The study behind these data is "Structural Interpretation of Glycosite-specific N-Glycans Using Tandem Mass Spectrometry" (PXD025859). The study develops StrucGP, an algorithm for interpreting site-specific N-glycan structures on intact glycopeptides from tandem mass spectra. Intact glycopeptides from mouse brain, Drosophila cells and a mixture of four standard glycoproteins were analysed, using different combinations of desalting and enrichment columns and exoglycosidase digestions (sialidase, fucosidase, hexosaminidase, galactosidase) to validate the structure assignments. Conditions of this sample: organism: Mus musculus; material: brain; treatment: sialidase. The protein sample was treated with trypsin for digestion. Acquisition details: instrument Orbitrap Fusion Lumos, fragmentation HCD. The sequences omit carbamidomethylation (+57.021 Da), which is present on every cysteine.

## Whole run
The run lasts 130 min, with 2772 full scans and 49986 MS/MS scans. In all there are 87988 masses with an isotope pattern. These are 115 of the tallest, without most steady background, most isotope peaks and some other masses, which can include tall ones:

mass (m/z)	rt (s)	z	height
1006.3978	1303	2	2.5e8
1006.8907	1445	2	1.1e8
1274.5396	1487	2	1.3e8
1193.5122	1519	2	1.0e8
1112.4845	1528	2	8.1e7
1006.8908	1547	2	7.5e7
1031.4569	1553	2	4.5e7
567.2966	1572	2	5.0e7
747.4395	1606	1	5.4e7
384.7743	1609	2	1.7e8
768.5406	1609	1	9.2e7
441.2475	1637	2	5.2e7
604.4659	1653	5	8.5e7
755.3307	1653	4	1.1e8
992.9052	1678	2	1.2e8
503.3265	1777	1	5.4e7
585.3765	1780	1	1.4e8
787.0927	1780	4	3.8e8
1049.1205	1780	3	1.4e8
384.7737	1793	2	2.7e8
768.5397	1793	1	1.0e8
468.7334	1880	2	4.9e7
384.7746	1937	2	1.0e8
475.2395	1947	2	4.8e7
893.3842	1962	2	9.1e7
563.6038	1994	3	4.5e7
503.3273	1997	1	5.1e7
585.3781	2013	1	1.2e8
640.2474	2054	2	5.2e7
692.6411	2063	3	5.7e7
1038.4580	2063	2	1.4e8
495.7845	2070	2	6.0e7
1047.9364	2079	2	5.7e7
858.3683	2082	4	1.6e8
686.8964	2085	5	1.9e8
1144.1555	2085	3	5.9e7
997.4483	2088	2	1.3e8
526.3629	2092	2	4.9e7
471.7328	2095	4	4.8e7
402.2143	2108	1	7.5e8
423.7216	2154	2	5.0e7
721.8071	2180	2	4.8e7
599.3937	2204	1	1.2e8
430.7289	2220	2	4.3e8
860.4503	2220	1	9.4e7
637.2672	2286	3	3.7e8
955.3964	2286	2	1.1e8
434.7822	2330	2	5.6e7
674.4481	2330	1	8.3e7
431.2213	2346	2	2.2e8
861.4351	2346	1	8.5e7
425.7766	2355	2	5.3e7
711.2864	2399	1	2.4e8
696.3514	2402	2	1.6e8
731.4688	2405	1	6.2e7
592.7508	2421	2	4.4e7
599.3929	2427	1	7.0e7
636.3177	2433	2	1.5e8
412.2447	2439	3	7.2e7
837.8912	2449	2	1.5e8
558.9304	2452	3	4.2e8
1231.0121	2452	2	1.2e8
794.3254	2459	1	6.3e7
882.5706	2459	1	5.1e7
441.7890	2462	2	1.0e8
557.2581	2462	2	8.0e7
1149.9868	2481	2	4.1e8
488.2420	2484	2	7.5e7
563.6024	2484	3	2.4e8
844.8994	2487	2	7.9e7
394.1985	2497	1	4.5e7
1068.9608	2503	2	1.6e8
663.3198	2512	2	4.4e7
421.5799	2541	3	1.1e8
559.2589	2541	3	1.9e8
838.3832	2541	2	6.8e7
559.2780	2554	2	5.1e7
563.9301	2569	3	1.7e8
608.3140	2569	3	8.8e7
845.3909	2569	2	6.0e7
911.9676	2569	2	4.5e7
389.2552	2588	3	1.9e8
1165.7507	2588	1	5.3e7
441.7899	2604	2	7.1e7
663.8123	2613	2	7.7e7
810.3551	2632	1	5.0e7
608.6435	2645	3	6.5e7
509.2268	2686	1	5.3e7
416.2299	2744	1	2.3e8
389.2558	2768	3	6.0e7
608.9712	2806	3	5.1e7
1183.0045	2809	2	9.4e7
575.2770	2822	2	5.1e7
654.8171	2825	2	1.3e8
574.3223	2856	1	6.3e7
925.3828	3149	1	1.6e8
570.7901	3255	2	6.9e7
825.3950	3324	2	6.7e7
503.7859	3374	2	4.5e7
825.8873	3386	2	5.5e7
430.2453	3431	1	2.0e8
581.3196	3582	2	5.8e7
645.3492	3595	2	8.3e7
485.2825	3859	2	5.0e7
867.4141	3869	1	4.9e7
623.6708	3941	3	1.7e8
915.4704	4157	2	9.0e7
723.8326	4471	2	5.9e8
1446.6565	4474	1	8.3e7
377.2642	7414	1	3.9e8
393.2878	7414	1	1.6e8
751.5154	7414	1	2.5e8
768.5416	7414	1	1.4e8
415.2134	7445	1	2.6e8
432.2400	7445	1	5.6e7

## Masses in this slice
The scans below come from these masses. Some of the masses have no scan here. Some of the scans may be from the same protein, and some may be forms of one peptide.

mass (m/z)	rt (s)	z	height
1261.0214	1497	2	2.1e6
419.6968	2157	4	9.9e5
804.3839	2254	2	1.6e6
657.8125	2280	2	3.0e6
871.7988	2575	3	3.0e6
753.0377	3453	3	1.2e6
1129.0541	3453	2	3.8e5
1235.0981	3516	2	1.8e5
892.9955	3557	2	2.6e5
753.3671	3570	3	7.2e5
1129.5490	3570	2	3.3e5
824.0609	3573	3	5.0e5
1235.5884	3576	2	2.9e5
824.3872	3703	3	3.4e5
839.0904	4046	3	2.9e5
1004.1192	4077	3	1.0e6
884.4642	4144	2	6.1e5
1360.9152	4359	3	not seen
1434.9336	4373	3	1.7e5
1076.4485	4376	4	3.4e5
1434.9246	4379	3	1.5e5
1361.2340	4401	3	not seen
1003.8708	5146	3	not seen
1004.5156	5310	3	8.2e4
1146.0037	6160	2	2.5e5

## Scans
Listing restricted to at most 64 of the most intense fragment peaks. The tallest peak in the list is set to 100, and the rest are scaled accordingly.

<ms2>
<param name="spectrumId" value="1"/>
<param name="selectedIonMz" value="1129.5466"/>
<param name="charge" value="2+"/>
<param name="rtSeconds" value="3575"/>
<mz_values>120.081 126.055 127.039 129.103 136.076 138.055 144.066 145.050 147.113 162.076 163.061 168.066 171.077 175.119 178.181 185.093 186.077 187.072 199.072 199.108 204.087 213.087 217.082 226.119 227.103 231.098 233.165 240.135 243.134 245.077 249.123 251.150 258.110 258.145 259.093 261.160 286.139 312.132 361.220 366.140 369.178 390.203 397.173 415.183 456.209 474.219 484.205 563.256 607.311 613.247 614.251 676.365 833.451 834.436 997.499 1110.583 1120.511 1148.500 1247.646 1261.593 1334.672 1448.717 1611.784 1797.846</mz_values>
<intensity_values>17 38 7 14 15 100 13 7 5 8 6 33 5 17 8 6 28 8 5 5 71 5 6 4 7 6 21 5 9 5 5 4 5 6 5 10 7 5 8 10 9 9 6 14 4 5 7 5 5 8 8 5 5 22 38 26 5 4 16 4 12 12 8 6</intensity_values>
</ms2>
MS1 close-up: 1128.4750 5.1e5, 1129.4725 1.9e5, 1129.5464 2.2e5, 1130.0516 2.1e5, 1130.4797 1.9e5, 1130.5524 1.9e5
Peak identities: y1 175.12; y3 361.22; y6 676.37; y8 834.44; y9 997.50; y10 1110.58; y11 1247.65; y12 1334.67; y13 1448.72; y14 1611.78; y16 1797.85; b2 261.16; b3 390.20; b10 1148.50; b11 1261.59; a2 233.17; a10 1120.51; internal EAG 258.11; immonium F 120.08; immonium Y 136.08
Plausible peptides:
1. FIEAGQ[+0.9840]YNSHLYGTSVQ[+0.9840]SVR (prob. 0.95)
Source protein: Disks large homolog 4 (Dlg4, Q62108)

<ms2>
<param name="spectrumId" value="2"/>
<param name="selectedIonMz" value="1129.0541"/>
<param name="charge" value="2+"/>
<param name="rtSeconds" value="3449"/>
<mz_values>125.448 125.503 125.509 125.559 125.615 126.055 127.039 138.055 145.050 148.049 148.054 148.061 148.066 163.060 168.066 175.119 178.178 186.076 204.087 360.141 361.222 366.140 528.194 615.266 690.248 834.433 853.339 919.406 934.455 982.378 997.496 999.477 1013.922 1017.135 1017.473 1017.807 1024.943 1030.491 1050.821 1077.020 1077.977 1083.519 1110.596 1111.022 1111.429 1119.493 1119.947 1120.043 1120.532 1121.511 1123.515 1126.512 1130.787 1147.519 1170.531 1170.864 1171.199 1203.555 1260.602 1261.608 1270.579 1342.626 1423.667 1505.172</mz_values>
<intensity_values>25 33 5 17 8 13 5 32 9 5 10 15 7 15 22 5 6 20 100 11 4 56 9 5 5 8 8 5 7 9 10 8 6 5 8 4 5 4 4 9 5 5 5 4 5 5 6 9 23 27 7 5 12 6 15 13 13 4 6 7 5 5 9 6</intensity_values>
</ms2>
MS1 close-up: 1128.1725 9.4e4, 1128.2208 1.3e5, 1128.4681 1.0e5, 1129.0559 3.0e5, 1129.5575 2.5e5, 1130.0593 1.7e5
Compared with scan 1, this peptide measures about 0.98 Da lighter. The peaks in common include that scan's y1, y3, y8 and y9. Shifted by that mass: scan 1's b10 to 1147.52, b11 to 1260.60.
Peak identities: y1 175.12; y3 361.22; y8 834.43; y9 997.50; y17²⁺ 934.46; b10 1147.52; b11 1260.60; b12 1423.67; parent-H2O²⁺ 1120.04; parent-NH3²⁺ 1120.53; b11 13C 1261.61
Plausible peptides:
1. FIEAGQYNSHLYGTSVQ[+0.9840]SVR (prob. 0.80)
Source protein: Disks large homolog 4 (Dlg4, Q62108), if the peptide is right

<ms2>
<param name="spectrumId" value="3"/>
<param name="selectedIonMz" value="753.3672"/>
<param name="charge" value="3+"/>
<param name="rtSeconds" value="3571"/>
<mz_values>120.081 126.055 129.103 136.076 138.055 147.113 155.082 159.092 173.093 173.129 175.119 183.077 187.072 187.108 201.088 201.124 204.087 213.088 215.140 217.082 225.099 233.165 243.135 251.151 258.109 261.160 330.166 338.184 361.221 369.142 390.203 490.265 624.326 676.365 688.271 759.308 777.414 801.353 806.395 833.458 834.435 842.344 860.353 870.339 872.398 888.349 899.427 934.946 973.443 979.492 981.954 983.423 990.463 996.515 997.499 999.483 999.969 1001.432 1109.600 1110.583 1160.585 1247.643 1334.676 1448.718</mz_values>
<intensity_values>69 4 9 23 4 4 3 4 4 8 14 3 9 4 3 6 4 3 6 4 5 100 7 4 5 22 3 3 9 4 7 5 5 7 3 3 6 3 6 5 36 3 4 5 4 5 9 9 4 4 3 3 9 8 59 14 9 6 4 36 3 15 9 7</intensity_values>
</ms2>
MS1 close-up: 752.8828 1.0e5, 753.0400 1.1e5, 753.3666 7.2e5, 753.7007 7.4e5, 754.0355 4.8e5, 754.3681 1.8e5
The same neutral mass as scan 1, at another charge and at about the same time. Shared peaks include that scan's y3, y6, y8, y9, y10, y11, y12 and y13.
Peak identities: y1 175.12; y3 361.22; y4 490.27; y6 676.37; y7 777.41; y8 834.44; y9 997.50; y10 1110.58; y11 1247.64; y11²⁺ 624.33; y12 1334.68; y13 1448.72; y14²⁺ 806.40; y16²⁺ 899.43; y17²⁺ 934.95; b2 261.16; b3 390.20; y9-H2O 979.49; y18-H2O²⁺ 990.46; a2 233.17; internal EA-CO 173.09; internal EA-H2O 183.08; internal GQ[+0.9840] 187.07; internal SV 187.11; internal EA 201.09; internal IE-CO 215.14; internal Q[+0.9840]S 217.08; internal SH 225.10; internal IE 243.14; internal HL 251.15; internal EAG 258.11; internal SHL 338.18; immonium F 120.08; immonium Y 136.08
Plausible peptides:
1. FIEAGQ[+0.9840]YNSHLYGTSVQ[+0.9840]SVR (prob. 0.98)
Source protein: Disks large homolog 4 (Dlg4, Q62108)

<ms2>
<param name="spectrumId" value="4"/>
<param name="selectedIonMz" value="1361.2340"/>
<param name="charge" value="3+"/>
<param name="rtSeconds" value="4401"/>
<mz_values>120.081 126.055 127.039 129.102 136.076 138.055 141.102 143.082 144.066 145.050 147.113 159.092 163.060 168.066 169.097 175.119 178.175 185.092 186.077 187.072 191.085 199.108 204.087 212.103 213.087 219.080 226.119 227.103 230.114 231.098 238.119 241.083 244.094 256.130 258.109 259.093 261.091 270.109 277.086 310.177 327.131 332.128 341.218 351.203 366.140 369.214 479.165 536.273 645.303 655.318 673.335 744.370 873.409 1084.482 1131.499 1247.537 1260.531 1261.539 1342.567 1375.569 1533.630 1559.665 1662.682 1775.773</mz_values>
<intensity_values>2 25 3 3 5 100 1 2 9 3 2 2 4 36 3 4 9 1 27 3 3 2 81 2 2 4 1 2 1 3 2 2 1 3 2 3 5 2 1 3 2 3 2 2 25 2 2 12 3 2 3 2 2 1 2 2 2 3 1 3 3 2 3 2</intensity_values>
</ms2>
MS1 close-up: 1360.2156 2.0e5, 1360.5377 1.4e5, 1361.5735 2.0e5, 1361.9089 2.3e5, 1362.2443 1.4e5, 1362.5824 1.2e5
Peak identities: y1 147.11; y2 310.18; y4 536.27; y5 673.34; y6 744.37; y7 873.41; y9 1131.50; y10 1260.53; y11 1375.57; y13 1533.63; y14 1662.68; y15 1775.77; b2 219.08; b4 479.17; y1-H2O 129.10; y5-H2O 655.32; a2 191.09; immonium Y 136.08; y10 13C 1261.54
Plausible peptides:
1. SMMEAGESAAPASILEDDNEEEIESADQ[+0.9840]EEEAHPEYK (prob. 0.90)
Source protein: 1-phosphatidylinositol 4,5-bisphosphate phosphodiesterase (Plcb4, Q91UZ1)

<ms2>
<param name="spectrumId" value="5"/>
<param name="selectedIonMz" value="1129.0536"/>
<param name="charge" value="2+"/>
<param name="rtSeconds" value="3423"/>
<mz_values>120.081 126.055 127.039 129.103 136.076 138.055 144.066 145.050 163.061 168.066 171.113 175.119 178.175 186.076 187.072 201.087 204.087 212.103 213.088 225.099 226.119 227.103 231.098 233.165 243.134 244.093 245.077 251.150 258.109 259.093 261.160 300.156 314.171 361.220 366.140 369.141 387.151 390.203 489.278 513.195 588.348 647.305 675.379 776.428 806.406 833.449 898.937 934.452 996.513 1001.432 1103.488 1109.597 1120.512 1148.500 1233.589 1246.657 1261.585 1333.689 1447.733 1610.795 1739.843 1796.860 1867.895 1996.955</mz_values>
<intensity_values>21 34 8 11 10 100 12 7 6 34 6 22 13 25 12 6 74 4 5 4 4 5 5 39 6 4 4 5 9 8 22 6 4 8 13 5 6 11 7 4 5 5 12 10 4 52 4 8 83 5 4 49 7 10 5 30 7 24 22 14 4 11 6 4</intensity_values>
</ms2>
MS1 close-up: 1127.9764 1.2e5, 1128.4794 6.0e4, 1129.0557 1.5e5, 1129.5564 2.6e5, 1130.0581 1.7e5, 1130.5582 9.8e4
Compared with scan 1, this peptide measures about 0.99 Da lighter. Recurring here: scan 1's b2, b3, b10, b11, y1 and y3. Shifted by that mass: scan 1's y6 to 675.38, y8 to 833.45, y9 to 996.51, y10 to 1109.60, y11 to 1246.66.
Peak identities: y1 175.12; y3 361.22; y4 489.28; y5 588.35; y6 675.38; y7 776.43; y8 833.45; y9 996.51; y10 1109.60; y11 1246.66; y12 1333.69; y13 1447.73; y14 1610.80; y15 1739.84; y16 1796.86; y16²⁺ 898.94; y17 1867.90; y17²⁺ 934.45; y18 1996.96; b2 261.16; b3 390.20; b6 647.31; b10 1148.50; b11 1261.59; a2 233.17; a10 1120.51; a11 1233.59; internal GQ[+0.9840] 187.07; internal EA 201.09; internal SH 225.10; internal IE 243.13; internal HL 251.15; internal EAG 258.11; internal IEA 314.17; internal EAGQ[+0.9840] 387.15; immonium F 120.08; immonium Y 136.08
Plausible peptides:
1. FIEAGQ[+0.9840]YNSHLYGTSVQSVR (prob. 0.98)
Source protein: Disks large homolog 4 (Dlg4, Q62108)

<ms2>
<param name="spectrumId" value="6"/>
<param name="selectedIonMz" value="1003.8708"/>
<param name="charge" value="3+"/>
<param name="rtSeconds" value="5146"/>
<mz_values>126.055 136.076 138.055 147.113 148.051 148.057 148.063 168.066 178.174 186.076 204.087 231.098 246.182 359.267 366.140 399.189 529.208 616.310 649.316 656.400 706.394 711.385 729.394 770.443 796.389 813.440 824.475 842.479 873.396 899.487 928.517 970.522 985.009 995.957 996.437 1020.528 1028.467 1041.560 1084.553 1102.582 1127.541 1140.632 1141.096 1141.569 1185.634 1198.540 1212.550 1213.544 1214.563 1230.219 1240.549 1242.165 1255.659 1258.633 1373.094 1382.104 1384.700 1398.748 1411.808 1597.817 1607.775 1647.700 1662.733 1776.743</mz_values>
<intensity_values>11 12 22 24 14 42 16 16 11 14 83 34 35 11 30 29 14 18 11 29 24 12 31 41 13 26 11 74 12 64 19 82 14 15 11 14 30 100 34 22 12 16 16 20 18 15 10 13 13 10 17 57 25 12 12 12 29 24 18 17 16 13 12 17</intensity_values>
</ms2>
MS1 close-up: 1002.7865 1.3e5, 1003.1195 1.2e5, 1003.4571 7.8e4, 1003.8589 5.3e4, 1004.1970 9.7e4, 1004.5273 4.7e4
Peak identities: y1 147.11; y2 246.18; y3 359.27; y6 656.40; y7 770.44; y9 970.52; y10 1041.56; y11 1140.63; y12 1255.66; y13 1384.70; y22²⁺ 1084.55; y23²⁺ 1141.10; b6 616.31; b7 729.39; b8 842.48; b12 1185.63; b15 1398.75; b7-H2O 711.39; b8-H2O 824.48
Plausible peptides:
1. SFQGPVLIGSAQGGVNIEDVAAENPEAIVK (prob. 0.90)
Source protein: Succinate--CoA ligase [ADP-forming] subunit beta, mitochondrial (Sucla2, Q9Z2I9)

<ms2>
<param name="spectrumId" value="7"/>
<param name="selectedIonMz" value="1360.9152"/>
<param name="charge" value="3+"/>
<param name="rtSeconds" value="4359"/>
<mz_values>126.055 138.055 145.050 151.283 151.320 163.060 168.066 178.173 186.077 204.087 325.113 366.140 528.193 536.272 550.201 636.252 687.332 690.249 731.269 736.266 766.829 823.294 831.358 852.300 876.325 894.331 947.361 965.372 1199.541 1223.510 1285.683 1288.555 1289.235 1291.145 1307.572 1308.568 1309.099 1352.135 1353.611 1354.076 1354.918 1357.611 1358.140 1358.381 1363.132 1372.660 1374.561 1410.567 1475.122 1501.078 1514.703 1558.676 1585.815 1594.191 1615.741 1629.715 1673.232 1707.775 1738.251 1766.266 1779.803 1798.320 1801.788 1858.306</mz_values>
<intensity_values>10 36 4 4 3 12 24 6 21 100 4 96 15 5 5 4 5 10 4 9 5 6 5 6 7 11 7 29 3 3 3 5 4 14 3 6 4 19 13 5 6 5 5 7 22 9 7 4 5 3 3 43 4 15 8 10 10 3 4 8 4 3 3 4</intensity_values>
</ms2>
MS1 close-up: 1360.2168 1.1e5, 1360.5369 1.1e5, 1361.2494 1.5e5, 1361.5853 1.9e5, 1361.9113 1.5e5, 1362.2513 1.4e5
Peak identities: y4 536.27; y11 1374.56; y13²⁺ 766.83; y14²⁺ 831.36; y27²⁺ 1558.68; y28²⁺ 1594.19; y29²⁺ 1629.72; y30²⁺ 1673.23; y32²⁺ 1766.27; y33²⁺ 1801.79; b5 550.20; b7 736.27; b8 823.29; b9 894.33; b10 965.37; b9-H2O 876.33; b10-H2O 947.36; parent-H2O³⁺ 1354.92
Plausible peptides:
1. SMMEAGESAAPASILEDDNEEEIESADQEEEAHPEYK (prob. 0.90)
Source protein: 1-phosphatidylinositol 4,5-bisphosphate phosphodiesterase (Plcb4, Q91UZ1)

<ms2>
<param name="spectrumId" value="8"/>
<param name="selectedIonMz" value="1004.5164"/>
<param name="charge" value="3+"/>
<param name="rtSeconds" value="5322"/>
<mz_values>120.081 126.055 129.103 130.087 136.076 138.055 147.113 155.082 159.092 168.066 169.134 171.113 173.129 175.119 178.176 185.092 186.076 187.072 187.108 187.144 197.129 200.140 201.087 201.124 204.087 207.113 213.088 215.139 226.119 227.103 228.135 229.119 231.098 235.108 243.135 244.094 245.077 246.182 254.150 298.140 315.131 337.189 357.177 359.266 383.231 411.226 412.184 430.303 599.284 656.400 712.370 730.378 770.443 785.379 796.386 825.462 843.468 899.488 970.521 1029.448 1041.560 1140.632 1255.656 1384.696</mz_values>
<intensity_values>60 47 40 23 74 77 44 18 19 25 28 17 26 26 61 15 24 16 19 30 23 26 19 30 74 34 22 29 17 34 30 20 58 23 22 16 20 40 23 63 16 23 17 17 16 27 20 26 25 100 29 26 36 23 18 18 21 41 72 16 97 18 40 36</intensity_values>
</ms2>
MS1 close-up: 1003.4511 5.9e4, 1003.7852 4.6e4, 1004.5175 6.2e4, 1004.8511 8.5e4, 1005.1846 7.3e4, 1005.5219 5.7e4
Relative to scan 6, the neutral mass is about 1.94 Da heavier. Shared peaks include scan 6's y3, y6, y7, y9, y10, y11, y12 and y13.
Peak identities: y1 147.11; y2 246.18; y3 359.27; y4 430.30; y6 656.40; y7 770.44; y8 899.49; y9 970.52; y10 1041.56; y11 1140.63; y12 1255.66; y13 1384.70; b2 235.11; b7 730.38; b8 843.47; y1-H2O 129.10; y1-NH3 130.09; b6-H2O 599.28; b7-H2O 712.37; a2 207.11; internal Q[+0.9840]GG 244.09; internal GPV 254.15; internal PEA 298.14; internal AEN 315.13; internal NIE 357.18; internal PEAI 411.23; internal AENP 412.18; immonium F 120.08
Plausible peptides:
1. SFQ[+0.9840]GPVLIGSAQ[+0.9840]GGVNIEDVAAENPEAIVK (prob. 0.55)
2. SFQ[+0.9840]GPVLIGSAQGGVN[+0.9840]IEDVAAENPEAIVK (prob. 0.25)
3. SFQ[+0.9840]GPVLIGSAQGGVNIEDVAAENPEAIVK as its M+1 isotope (prob. 0.15)
Source protein: Succinate--CoA ligase [ADP-forming] subunit beta, mitochondrial (Sucla2, Q9Z2I9)

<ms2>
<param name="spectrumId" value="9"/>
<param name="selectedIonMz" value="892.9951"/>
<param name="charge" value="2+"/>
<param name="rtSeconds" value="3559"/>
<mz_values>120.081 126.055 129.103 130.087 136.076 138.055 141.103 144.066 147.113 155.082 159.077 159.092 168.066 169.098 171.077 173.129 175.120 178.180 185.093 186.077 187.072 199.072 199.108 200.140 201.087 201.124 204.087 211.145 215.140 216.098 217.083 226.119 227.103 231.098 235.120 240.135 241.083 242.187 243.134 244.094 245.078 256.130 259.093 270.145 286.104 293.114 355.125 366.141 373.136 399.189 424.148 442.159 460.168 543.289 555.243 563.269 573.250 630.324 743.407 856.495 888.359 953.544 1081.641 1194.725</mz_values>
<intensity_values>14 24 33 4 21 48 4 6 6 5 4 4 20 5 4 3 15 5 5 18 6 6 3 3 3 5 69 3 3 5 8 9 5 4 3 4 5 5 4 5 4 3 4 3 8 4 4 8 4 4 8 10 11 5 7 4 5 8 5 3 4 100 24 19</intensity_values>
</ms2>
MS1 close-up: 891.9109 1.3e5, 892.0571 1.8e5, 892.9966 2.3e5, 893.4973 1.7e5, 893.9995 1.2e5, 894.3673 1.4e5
Peak identities: y1 175.12; y5 543.29; y6 630.32; y7 743.41; y8 856.50; y9 953.54; y10 1081.64; y11 1194.73; b2 217.08; b2-H2O 199.07; b3-H2O 286.10; b4-H2O 373.14; b5-H2O 460.17; b6-H2O 573.25; internal PAA 240.14; internal SPA 256.13
Plausible peptides:
1. ESSSSILKPLISPAAER (prob. 0.99)
Source protein: Electrogenic sodium bicarbonate cotransporter 1 (Slc4a4, O88343)

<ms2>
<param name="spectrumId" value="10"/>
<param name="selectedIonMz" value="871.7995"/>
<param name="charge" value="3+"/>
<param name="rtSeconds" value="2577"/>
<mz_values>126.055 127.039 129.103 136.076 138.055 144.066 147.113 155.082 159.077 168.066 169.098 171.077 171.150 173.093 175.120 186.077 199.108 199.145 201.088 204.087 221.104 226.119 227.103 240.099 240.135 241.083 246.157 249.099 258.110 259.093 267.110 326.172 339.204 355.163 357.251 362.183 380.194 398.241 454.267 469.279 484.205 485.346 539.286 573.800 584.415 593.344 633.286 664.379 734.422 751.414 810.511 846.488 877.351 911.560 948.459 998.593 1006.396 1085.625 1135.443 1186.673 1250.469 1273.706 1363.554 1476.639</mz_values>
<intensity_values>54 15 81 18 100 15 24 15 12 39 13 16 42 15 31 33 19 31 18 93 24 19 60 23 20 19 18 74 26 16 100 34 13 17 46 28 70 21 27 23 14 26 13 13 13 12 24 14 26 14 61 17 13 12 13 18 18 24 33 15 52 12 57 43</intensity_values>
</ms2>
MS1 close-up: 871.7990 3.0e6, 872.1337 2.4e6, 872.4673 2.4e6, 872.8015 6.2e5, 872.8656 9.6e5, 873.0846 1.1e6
Peak identities: y1 147.11; y3 357.25; y4 485.35; y5 584.42; y7 810.51; y8 911.56; y9 998.59; y10 1085.63; y11 1186.67; y12 1273.71; b2 199.15; b6 593.34; b7 664.38; b8 751.41; y1-H2O 129.10; b4-H2O 339.20; b9-H2O 846.49; b12-H2O²⁺ 539.29; a2 171.15; internal PEV 326.17; internal PEVK 454.27
Plausible peptides:
1. VVASVHASISGSSASSTSSTPEVKPLK (prob. 0.99)
Source protein: Arf-GAP domain and FG repeat-containing protein 1 (Agfg1, Q8K2K6)
Likely interfering peptide: EHLLDEEEDEEEAR/2 at m/z 871.87, with y1 175.12; y2 246.16; b2 267.11; b3 380.19; y5 633.29; y7 877.35; y8 1006.40; y9 1135.44; y10 1250.47; y11 1363.55; y12 1476.64

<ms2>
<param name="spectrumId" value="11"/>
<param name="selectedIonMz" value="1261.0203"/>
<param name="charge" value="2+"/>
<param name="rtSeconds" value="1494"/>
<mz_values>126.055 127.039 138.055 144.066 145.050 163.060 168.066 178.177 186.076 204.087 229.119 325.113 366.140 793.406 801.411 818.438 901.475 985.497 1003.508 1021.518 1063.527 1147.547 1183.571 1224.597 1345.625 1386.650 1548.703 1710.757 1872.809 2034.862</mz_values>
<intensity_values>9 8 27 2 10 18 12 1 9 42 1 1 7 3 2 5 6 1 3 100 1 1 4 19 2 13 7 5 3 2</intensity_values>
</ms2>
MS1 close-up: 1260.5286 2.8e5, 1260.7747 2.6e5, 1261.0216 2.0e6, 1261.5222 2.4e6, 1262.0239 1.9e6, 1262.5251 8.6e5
Peak identities: nothing assigned
Plausible peptides: unknown

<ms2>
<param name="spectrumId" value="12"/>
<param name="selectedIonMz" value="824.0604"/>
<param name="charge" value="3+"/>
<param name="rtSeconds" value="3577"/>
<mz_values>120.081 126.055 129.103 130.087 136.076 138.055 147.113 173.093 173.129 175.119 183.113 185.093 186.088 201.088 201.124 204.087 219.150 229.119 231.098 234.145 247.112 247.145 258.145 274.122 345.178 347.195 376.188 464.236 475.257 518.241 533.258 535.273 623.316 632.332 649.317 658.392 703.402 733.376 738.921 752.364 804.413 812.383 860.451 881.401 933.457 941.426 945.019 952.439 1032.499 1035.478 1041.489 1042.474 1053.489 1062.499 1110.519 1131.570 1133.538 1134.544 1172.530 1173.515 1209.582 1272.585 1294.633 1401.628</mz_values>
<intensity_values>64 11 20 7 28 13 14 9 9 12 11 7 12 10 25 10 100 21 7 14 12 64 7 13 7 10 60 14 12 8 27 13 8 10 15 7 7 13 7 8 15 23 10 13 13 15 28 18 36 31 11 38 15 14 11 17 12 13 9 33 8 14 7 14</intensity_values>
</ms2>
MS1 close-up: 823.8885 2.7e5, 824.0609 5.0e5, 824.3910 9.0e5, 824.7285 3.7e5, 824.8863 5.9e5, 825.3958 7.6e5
Peak identities: y1 147.11; y3 347.20; y5 533.26; y6 632.33; y7 733.38; y8 804.41; y9 933.46; y10 1062.50; y11 1133.54; b2 201.12; b6 623.32; b7 752.36; b8 881.40; b9 952.44; b10 1053.49; b12 1209.58; y1-H2O 129.10; y1-NH3 130.09; y2-H2O 258.15; b2-H2O 183.11; b10-H2O 1035.48; b10-H2O²⁺ 518.24; b11-H2O 1134.54; a2 173.13
Plausible peptides:
1. VTVDHAEEATVGQAEEATVGQ[+0.9840]AEK (prob. 0.95)
Source protein: A-kinase anchor protein 5 (Akap5, D3YVF0)

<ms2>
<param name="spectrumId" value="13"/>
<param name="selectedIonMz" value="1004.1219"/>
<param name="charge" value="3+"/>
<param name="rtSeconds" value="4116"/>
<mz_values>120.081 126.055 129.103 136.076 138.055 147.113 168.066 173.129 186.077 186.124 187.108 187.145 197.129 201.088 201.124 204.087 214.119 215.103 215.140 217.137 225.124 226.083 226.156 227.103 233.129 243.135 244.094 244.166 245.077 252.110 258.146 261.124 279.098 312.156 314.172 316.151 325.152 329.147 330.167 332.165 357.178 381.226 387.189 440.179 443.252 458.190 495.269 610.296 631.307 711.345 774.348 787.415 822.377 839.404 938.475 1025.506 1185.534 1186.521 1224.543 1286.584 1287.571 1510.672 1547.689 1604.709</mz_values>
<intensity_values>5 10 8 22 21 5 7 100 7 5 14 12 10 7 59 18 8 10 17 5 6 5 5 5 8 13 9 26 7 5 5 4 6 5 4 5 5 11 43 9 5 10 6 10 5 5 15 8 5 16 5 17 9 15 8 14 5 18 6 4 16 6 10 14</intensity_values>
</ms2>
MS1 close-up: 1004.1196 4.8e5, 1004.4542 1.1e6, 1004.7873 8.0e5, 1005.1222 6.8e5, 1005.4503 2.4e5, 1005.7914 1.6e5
Peak identities: nothing assigned
Plausible peptides: unassigned

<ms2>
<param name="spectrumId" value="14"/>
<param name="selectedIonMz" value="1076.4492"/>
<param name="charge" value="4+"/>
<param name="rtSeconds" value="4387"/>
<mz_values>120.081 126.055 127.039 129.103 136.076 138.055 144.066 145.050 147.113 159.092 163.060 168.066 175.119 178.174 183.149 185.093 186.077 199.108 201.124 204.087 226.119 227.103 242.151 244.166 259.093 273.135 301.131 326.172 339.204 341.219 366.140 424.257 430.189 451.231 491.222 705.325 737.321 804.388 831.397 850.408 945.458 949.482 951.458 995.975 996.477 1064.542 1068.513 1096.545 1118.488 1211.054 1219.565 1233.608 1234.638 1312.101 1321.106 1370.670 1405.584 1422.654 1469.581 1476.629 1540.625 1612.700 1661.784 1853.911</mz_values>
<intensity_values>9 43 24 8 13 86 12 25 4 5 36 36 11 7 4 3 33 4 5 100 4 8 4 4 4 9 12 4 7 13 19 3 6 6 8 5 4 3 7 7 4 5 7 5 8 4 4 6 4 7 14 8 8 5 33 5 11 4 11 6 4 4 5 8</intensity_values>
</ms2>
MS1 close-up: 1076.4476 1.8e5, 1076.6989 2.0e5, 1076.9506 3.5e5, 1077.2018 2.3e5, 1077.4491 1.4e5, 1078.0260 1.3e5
Peak identities: y1 175.12; y3 451.23; y3²⁺ 226.12; y6 737.32; y7 850.41; y8 949.48; y9 1096.55; y10 1233.61; y11 1370.67; y14 1661.78; y14²⁺ 831.40; y16²⁺ 945.46; y17²⁺ 995.98; oxonium HexNAc fragment 138.06; oxonium HexNAc fragment 144.07; oxonium HexNAc-2H2O 168.07; oxonium HexNAc-H2O 186.08; oxonium HexNAc 204.09; oxonium HexHexNAc 366.14; Y0²⁺ 1219.57; Y1²⁺ 1321.11; Y2²⁺ 1422.65; immonium F 120.08; immonium Y 136.08; y17²⁺ 13C 996.48
Plausible peptides:
1. DAN[+1864.6342]FTLDGYAHHFVLNGDFER (prob. 0.90)
Source protein: Contactin-associated protein 1 (Cntnap1, O54991)

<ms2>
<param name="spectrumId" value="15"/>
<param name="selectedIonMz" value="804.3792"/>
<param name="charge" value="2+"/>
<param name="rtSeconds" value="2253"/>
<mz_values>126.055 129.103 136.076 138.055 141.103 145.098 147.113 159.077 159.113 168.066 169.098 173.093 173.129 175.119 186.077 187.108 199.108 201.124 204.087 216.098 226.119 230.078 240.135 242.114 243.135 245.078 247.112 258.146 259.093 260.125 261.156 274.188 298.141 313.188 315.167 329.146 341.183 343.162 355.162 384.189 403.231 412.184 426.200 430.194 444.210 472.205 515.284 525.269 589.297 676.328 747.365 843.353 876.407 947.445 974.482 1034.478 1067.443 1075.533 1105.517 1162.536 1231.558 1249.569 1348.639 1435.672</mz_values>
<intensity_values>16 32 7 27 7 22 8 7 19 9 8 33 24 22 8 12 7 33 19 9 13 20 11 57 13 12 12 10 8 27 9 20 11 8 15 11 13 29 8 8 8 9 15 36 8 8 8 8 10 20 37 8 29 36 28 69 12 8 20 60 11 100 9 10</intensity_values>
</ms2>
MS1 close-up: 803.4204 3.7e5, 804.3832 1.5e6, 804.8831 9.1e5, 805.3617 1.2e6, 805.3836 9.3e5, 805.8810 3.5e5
Peak identities: y1 175.12; y2 274.19; y3 403.23; y5 589.30; y6 676.33; y7 747.37; y8 876.41; y9 947.45; y10 1034.48; y11 1105.52; y12 1162.54; y13 1249.57; y14 1348.64; y15 1435.67; b2 173.09; b3 260.13; y8-NH3²⁺ 430.19; y13-H2O 1231.56; b3-H2O 242.11; b4-H2O 341.18; a2 145.10; internal AS 159.08; internal SV-CO 159.11; internal SV-H2O 169.10; internal SV 187.11; internal SGA 216.10; internal ASV-H2O 240.14; internal ASV 258.15; internal EQ[+0.9840] 259.09; internal VSGA 315.17
Plausible peptides:
1. TASVSGASAEASGEQ[+0.9840]VR (prob. 0.98)
Source protein: Centrosomal protein of 170 kDa protein B (Cep170b, Q80U49)

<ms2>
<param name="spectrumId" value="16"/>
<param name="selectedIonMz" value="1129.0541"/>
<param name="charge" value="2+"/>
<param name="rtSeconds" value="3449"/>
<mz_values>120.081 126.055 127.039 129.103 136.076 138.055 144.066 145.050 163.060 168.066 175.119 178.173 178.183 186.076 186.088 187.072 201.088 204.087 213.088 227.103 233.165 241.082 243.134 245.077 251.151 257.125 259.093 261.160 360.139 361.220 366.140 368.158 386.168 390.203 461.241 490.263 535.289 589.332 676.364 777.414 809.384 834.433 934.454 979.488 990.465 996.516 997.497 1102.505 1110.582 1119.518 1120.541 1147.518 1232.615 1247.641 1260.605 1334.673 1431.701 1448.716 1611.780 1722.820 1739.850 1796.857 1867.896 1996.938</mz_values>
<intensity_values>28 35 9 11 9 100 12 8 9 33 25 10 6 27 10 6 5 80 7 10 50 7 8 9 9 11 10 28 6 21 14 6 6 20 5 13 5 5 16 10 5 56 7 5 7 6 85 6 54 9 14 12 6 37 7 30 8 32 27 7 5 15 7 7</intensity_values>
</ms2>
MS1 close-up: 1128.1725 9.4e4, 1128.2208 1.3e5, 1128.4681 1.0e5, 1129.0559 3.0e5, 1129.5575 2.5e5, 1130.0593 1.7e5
Same precursor as scan 5 and at about the same time. A modification may sit on another residue here, which would move the fragments between the two sites. Shared peaks include that scan's b3, y1, y3, y15, y16, y17, y17²⁺ and y18.
Peak identities: y1 175.12; y3 361.22; y4 490.26; y5 589.33; y6 676.36; y7 777.41; y8 834.43; y9 997.50; y10 1110.58; y11 1247.64; y12 1334.67; y13 1448.72; y14 1611.78; y15 1739.85; y16 1796.86; y17 1867.90; y17²⁺ 934.45; y18 1996.94; b2 261.16; b3 390.20; b4 461.24; b7 809.38; b10 1147.52; b11 1260.61; y9-H2O 979.49; y13-NH3 1431.70; y15-NH3 1722.82; y18-NH3²⁺ 990.47; a2 233.17; a10 1119.52; a11 1232.62; parent-NH3²⁺ 1120.54; internal GQ 186.09; internal EA 201.09; internal IE 243.13; internal HL 251.15; internal AGQ 257.13; internal EAGQ 386.17; immonium F 120.08; immonium Y 136.08
Plausible peptides:
1. FIEAGQYNSHLYGTSVQ[+0.9840]SVR (prob. 0.99)
Source protein: Disks large homolog 4 (Dlg4, Q62108)

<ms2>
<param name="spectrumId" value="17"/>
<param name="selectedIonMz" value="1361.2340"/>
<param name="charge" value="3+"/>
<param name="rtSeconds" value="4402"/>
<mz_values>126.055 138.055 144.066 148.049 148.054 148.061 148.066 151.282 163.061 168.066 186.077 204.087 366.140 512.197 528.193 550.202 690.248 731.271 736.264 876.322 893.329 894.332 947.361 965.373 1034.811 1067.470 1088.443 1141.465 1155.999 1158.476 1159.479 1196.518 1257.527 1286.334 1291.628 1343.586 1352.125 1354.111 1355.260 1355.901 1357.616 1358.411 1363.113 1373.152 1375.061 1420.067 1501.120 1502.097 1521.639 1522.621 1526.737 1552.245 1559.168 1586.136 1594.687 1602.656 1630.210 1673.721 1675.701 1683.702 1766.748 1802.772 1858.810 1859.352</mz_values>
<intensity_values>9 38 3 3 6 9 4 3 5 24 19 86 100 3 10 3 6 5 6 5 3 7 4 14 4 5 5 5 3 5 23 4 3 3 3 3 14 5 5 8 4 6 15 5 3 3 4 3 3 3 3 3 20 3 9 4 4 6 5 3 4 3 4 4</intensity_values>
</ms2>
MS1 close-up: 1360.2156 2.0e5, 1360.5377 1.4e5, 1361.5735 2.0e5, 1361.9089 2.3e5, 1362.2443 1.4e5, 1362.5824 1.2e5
Peak identities: y23²⁺ 1375.06; y27²⁺ 1559.17; y28²⁺ 1594.69; y29²⁺ 1630.21; y30²⁺ 1673.72; y32²⁺ 1766.75; b5 550.20; b7 736.26; b9 894.33; b10 965.37; b9-H2O 876.32; b10-H2O 947.36
Plausible peptides:
1. SMMEAGESAAPASILEDDNEEEIESADQ[+0.9840]EEEAHPEYK (prob. 0.25)
2. SMMEAGESAAPASILEDDN[+0.9840]EEEIESADQEEEAHPEYK (prob. 0.20)
The doubt is over which residue is modified.
Source protein: 1-phosphatidylinositol 4,5-bisphosphate phosphodiesterase (Plcb4, Q91UZ1), if the peptide is right

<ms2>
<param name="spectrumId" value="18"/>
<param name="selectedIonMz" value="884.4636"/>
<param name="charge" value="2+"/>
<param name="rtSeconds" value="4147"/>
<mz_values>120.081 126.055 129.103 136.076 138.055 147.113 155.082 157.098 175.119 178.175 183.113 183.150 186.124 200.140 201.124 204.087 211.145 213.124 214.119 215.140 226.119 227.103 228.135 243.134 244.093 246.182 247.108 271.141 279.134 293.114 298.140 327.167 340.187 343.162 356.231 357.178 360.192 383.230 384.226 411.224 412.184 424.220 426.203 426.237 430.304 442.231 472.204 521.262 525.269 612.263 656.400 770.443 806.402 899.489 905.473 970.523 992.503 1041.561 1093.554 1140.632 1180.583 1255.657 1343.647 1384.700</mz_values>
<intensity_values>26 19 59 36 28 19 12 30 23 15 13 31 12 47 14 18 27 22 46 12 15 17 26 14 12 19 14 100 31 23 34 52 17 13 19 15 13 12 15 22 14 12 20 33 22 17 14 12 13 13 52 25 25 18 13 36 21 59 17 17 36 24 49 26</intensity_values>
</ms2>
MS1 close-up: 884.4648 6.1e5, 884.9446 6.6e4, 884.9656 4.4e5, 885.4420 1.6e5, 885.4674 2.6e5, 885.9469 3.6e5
Compared with scan 6, this peptide measures about 1241.68 Da lighter. Shared peaks include scan 6's y2, y6, y7, y9, y10, y11, y12 and y13.
Peak identities: y1 147.11; y2 246.18; y4 430.30; y6 656.40; y7 770.44; y8 899.49; y9 970.52; y10 1041.56; y11 1140.63; y12 1255.66; y13 1384.70; b2 157.10; b3 271.14; b4 384.23; a2 129.10; a4 356.23; internal PEA 298.14; internal NIE 357.18; internal PEAI 411.22; internal AENP 412.18; internal NIED 472.20
Plausible peptides:
1. GVNIEDVAAENPEAIVK (prob. 0.99)
Source protein: Succinate--CoA ligase [ADP-forming] subunit beta, mitochondrial (Sucla2, Q9Z2I9)

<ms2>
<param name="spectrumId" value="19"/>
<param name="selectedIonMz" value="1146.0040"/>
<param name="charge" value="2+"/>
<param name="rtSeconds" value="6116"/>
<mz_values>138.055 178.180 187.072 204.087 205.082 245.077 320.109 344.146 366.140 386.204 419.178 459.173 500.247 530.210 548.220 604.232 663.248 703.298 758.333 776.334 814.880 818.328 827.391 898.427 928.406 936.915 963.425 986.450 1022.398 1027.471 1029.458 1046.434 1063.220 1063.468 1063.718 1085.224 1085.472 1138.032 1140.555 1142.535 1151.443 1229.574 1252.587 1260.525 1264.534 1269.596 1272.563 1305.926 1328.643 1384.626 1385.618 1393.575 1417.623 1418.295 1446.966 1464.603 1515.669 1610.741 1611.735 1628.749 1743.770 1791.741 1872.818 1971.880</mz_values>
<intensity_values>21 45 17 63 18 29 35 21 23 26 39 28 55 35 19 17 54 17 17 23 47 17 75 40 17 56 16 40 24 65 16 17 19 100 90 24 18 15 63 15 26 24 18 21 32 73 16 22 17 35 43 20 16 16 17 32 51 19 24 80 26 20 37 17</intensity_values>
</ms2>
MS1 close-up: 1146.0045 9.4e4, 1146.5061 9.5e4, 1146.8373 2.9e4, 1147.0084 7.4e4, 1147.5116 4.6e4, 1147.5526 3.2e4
Peak identities: y11 1151.44; y12 1264.53; y13 1393.58; y14 1464.60; b4 386.20; b5 500.25; b8 827.39; b9 898.43; b10 1027.47; b11 1140.56; b15-H2O 1611.74; internal EVD 344.15
Plausible peptides:
1. SLGQNPTEAELQDM[+15.9949]VGEVDADG (prob. 0.90)
Source protein: Calmodulin, striated muscle (CCM1, P02597, Gallus gallus)

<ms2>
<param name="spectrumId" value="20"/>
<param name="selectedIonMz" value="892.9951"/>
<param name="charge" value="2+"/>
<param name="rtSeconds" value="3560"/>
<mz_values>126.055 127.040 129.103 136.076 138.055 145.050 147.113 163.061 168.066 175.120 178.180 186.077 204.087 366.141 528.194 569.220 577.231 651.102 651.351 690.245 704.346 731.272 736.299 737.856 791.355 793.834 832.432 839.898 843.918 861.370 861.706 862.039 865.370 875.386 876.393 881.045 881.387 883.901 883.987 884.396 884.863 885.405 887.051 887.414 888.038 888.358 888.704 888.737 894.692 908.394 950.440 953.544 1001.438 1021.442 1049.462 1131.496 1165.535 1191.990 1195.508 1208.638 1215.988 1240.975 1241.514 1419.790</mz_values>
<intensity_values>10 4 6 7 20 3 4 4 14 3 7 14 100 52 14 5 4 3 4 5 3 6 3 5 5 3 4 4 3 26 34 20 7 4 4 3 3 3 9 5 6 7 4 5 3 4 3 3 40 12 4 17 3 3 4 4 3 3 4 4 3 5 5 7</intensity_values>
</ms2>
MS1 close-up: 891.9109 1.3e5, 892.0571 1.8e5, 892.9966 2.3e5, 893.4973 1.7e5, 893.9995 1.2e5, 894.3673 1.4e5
Peak identities: nothing assigned
Plausible peptides: unassigned

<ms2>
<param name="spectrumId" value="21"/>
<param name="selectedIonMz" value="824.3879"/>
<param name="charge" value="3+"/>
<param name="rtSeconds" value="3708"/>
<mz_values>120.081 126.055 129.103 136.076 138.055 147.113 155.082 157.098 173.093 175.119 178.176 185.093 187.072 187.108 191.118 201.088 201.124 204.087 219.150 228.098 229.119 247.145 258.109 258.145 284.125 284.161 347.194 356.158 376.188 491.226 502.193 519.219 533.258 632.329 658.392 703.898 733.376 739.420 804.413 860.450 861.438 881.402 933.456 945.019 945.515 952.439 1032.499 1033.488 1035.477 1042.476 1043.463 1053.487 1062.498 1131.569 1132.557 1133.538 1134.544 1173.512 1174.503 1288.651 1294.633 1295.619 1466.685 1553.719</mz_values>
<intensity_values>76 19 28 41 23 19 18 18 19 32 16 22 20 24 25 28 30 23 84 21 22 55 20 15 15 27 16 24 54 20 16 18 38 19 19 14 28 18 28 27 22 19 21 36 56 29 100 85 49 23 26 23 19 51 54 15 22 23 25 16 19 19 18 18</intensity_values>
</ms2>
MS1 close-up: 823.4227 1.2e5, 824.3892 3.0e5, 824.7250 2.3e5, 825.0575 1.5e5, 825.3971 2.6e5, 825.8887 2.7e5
Compared with scan 12, this peptide measures about 0.98 Da heavier. Recurring here: that scan's y3, y5, y6, y7, y8, y9, y10 and y11.
Peak identities: y1 147.11; y3 347.19; y5 533.26; y6 632.33; y7 733.38; y8 804.41; y9 933.46; y10 1062.50; y11 1133.54; b2 201.12; b8 881.40; b9 952.44; b10 1053.49; y1-H2O 129.10; y2-H2O 258.15; b10-H2O 1035.48; b11-H2O 1134.54; internal GQ[+0.9840]A 258.11
Plausible peptides:
1. VTVDHAEEATVGQ[+0.9840]AEEATVGQ[+0.9840]AEK (prob. 0.80)
2. VTVDHAEEATVGQAEEATVGQ[+0.9840]AEK as its M+1 isotope (prob. 0.15)
The extra dalton could be deamidation or an isotope peak.
Source protein: A-kinase anchor protein 5 (Akap5, D3YVF0)

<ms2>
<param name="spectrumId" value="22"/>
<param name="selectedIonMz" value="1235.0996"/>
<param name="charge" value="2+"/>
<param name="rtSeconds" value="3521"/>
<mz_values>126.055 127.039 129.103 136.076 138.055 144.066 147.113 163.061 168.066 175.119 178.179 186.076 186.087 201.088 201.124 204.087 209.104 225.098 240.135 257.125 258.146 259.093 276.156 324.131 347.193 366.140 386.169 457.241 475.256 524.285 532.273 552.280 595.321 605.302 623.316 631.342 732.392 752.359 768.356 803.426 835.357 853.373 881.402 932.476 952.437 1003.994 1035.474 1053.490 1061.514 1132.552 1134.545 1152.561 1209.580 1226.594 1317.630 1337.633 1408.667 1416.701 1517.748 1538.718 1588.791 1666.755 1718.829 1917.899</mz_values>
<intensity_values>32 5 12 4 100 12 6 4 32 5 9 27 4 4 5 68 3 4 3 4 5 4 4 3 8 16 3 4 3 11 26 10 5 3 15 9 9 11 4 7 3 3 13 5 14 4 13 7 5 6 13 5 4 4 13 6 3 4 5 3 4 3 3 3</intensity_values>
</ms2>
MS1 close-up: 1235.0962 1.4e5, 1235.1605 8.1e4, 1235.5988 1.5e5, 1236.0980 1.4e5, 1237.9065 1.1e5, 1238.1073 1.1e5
Relative to scan 12, the neutral mass is about 0.97 Da lighter. The peaks in common include scan 12's b6, b7, b8, b9, b10, b12, y1 and y3. Moved by the same mass: scan 12's y5 to 532.27, y6 to 631.34, y7 to 732.39, y8 to 803.43, y9 to 932.48.
Peak identities: y1 147.11; y2 276.16; y3 347.19; y4 475.26; y5 532.27; y6 631.34; y7 732.39; y8 803.43; y9 932.48; y10 1061.51; y11 1132.55; y13 1317.63; y14 1416.70; y15 1517.75; y16 1588.79; y19 1917.90; b2 201.12; b5 552.28; b6 623.32; b7 752.36; b8 881.40; b9 952.44; b10 1053.49; b11 1152.56; b12 1209.58; b13 1337.63; b14 1408.67; b16 1666.76; y1-H2O 129.10; y2-H2O 258.15; y4-H2O 457.24; b10-H2O 1035.47; b11-H2O 1134.55; a5 524.29; a6 595.32; parent-NH3²⁺ 1226.59; internal GQA 257.13; internal DHA 324.13; internal GQAE 386.17
Plausible peptides:
1. VTVDHAEEATVGQAEEATVGQAEK (prob. 0.99)
Source protein: A-kinase anchor protein 5 (Akap5, D3YVF0)

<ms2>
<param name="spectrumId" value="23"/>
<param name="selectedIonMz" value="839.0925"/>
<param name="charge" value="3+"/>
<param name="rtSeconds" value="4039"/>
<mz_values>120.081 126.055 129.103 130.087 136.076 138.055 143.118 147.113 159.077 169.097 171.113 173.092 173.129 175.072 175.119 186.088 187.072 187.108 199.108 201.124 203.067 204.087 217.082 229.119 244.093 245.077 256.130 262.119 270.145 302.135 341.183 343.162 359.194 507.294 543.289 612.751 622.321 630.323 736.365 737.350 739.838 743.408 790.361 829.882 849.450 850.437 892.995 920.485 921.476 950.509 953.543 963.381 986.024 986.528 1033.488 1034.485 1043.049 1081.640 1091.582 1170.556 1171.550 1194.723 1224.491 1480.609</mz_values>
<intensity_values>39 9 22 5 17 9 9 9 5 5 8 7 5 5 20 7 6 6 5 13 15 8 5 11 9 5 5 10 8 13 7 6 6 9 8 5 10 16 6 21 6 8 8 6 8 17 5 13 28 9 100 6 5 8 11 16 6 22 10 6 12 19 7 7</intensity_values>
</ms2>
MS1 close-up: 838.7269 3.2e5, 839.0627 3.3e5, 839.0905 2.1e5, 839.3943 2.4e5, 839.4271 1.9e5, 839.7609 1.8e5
Relative to scan 9, this peptide measures about 730.28 Da heavier. The peaks in common include that scan's y1, y5, y6, y7, y9, y10 and y11.
Peak identities: y1 175.12; y5 543.29; y6 630.32; y7 743.41; y9 953.54; y10 1081.64; y11 1194.72; y17²⁺ 893.00; y18²⁺ 950.51; y19²⁺ 986.02; y20²⁺ 1043.05; b2 203.07; b3 302.14; a2 175.07; internal SPA 256.13; internal VEN 343.16; y19²⁺ 13C 986.53
Plausible peptides:
1. SDVENADESSSSILKPLISPAAER (prob. 0.99)
Source protein: Electrogenic sodium bicarbonate cotransporter 1 (Slc4a4, O88343)

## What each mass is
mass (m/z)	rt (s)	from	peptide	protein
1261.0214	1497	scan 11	not assigned	-
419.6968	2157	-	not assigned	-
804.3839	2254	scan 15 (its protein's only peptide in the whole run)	TASVSGASAEASGEQ[+0.9840]VR	Cep170b (rests on one peptide)
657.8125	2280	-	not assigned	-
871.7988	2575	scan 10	VVASVHASISGSSASSTSSTPEVKPLK	Agfg1
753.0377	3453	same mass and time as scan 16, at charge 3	FIEAGQYNSHLYGTSVQ[+0.9840]SVR	Dlg4
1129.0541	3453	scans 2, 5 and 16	FIEAGQYNSHLYGTSVQ[+0.9840]SVR	Dlg4
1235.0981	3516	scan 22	VTVDHAEEATVGQAEEATVGQAEK	Akap5
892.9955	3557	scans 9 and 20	ESSSSILKPLISPAAER	Slc4a4
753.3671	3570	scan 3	FIEAGQ[+0.9840]YNSHLYGTSVQ[+0.9840]SVR	Dlg4
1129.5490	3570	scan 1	FIEAGQ[+0.9840]YNSHLYGTSVQ[+0.9840]SVR	Dlg4
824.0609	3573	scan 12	VTVDHAEEATVGQAEEATVGQ[+0.9840]AEK	Akap5
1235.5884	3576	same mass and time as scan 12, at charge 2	VTVDHAEEATVGQAEEATVGQ[+0.9840]AEK	Akap5
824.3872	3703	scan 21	VTVDHAEEATVGQ[+0.9840]AEEATVGQ[+0.9840]AEK (uncertain)	Akap5
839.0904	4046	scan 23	SDVENADESSSSILKPLISPAAER	Slc4a4
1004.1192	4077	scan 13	not assigned	-
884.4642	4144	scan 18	GVNIEDVAAENPEAIVK	Sucla2
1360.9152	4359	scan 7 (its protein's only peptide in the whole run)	SMMEAGESAAPASILEDDNEEEIESADQEEEAHPEYK	Plcb4 (rests on one peptide)
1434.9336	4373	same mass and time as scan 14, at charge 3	DAN[+1864.6342]FTLDGYAHHFVLNGDFER	Cntnap1
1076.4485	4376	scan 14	DAN[+1864.6342]FTLDGYAHHFVLNGDFER	Cntnap1
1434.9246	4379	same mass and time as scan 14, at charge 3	DAN[+1864.6342]FTLDGYAHHFVLNGDFER	Cntnap1
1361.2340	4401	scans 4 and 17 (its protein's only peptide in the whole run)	SMMEAGESAAPASILEDDNEEEIESADQ[+0.9840]EEEAHPEYK	Plcb4 (rests on one peptide)
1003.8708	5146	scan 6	SFQGPVLIGSAQGGVNIEDVAAENPEAIVK	Sucla2
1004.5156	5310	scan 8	SFQ[+0.9840]GPVLIGSAQ[+0.9840]GGVNIEDVAAENPEAIVK (modification uncertain)	Sucla2
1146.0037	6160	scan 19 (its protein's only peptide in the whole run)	SLGQNPTEAELQDM[+15.9949]VGEVDADG	CCM1 (rests on one peptide)

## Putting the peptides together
- Scans 6, 8 and 18: 2 peptides of Succinate--CoA ligase [ADP-forming] subunit beta, mitochondrial (Sucla2, Q9Z2I9). These scans cover residues 176-205 of its 463 residues.
- Scans 9 and 23: 2 peptides of Electrogenic sodium bicarbonate cotransporter 1 (Slc4a4, O88343). These scans cover residues 68-91 of its 1079 residues.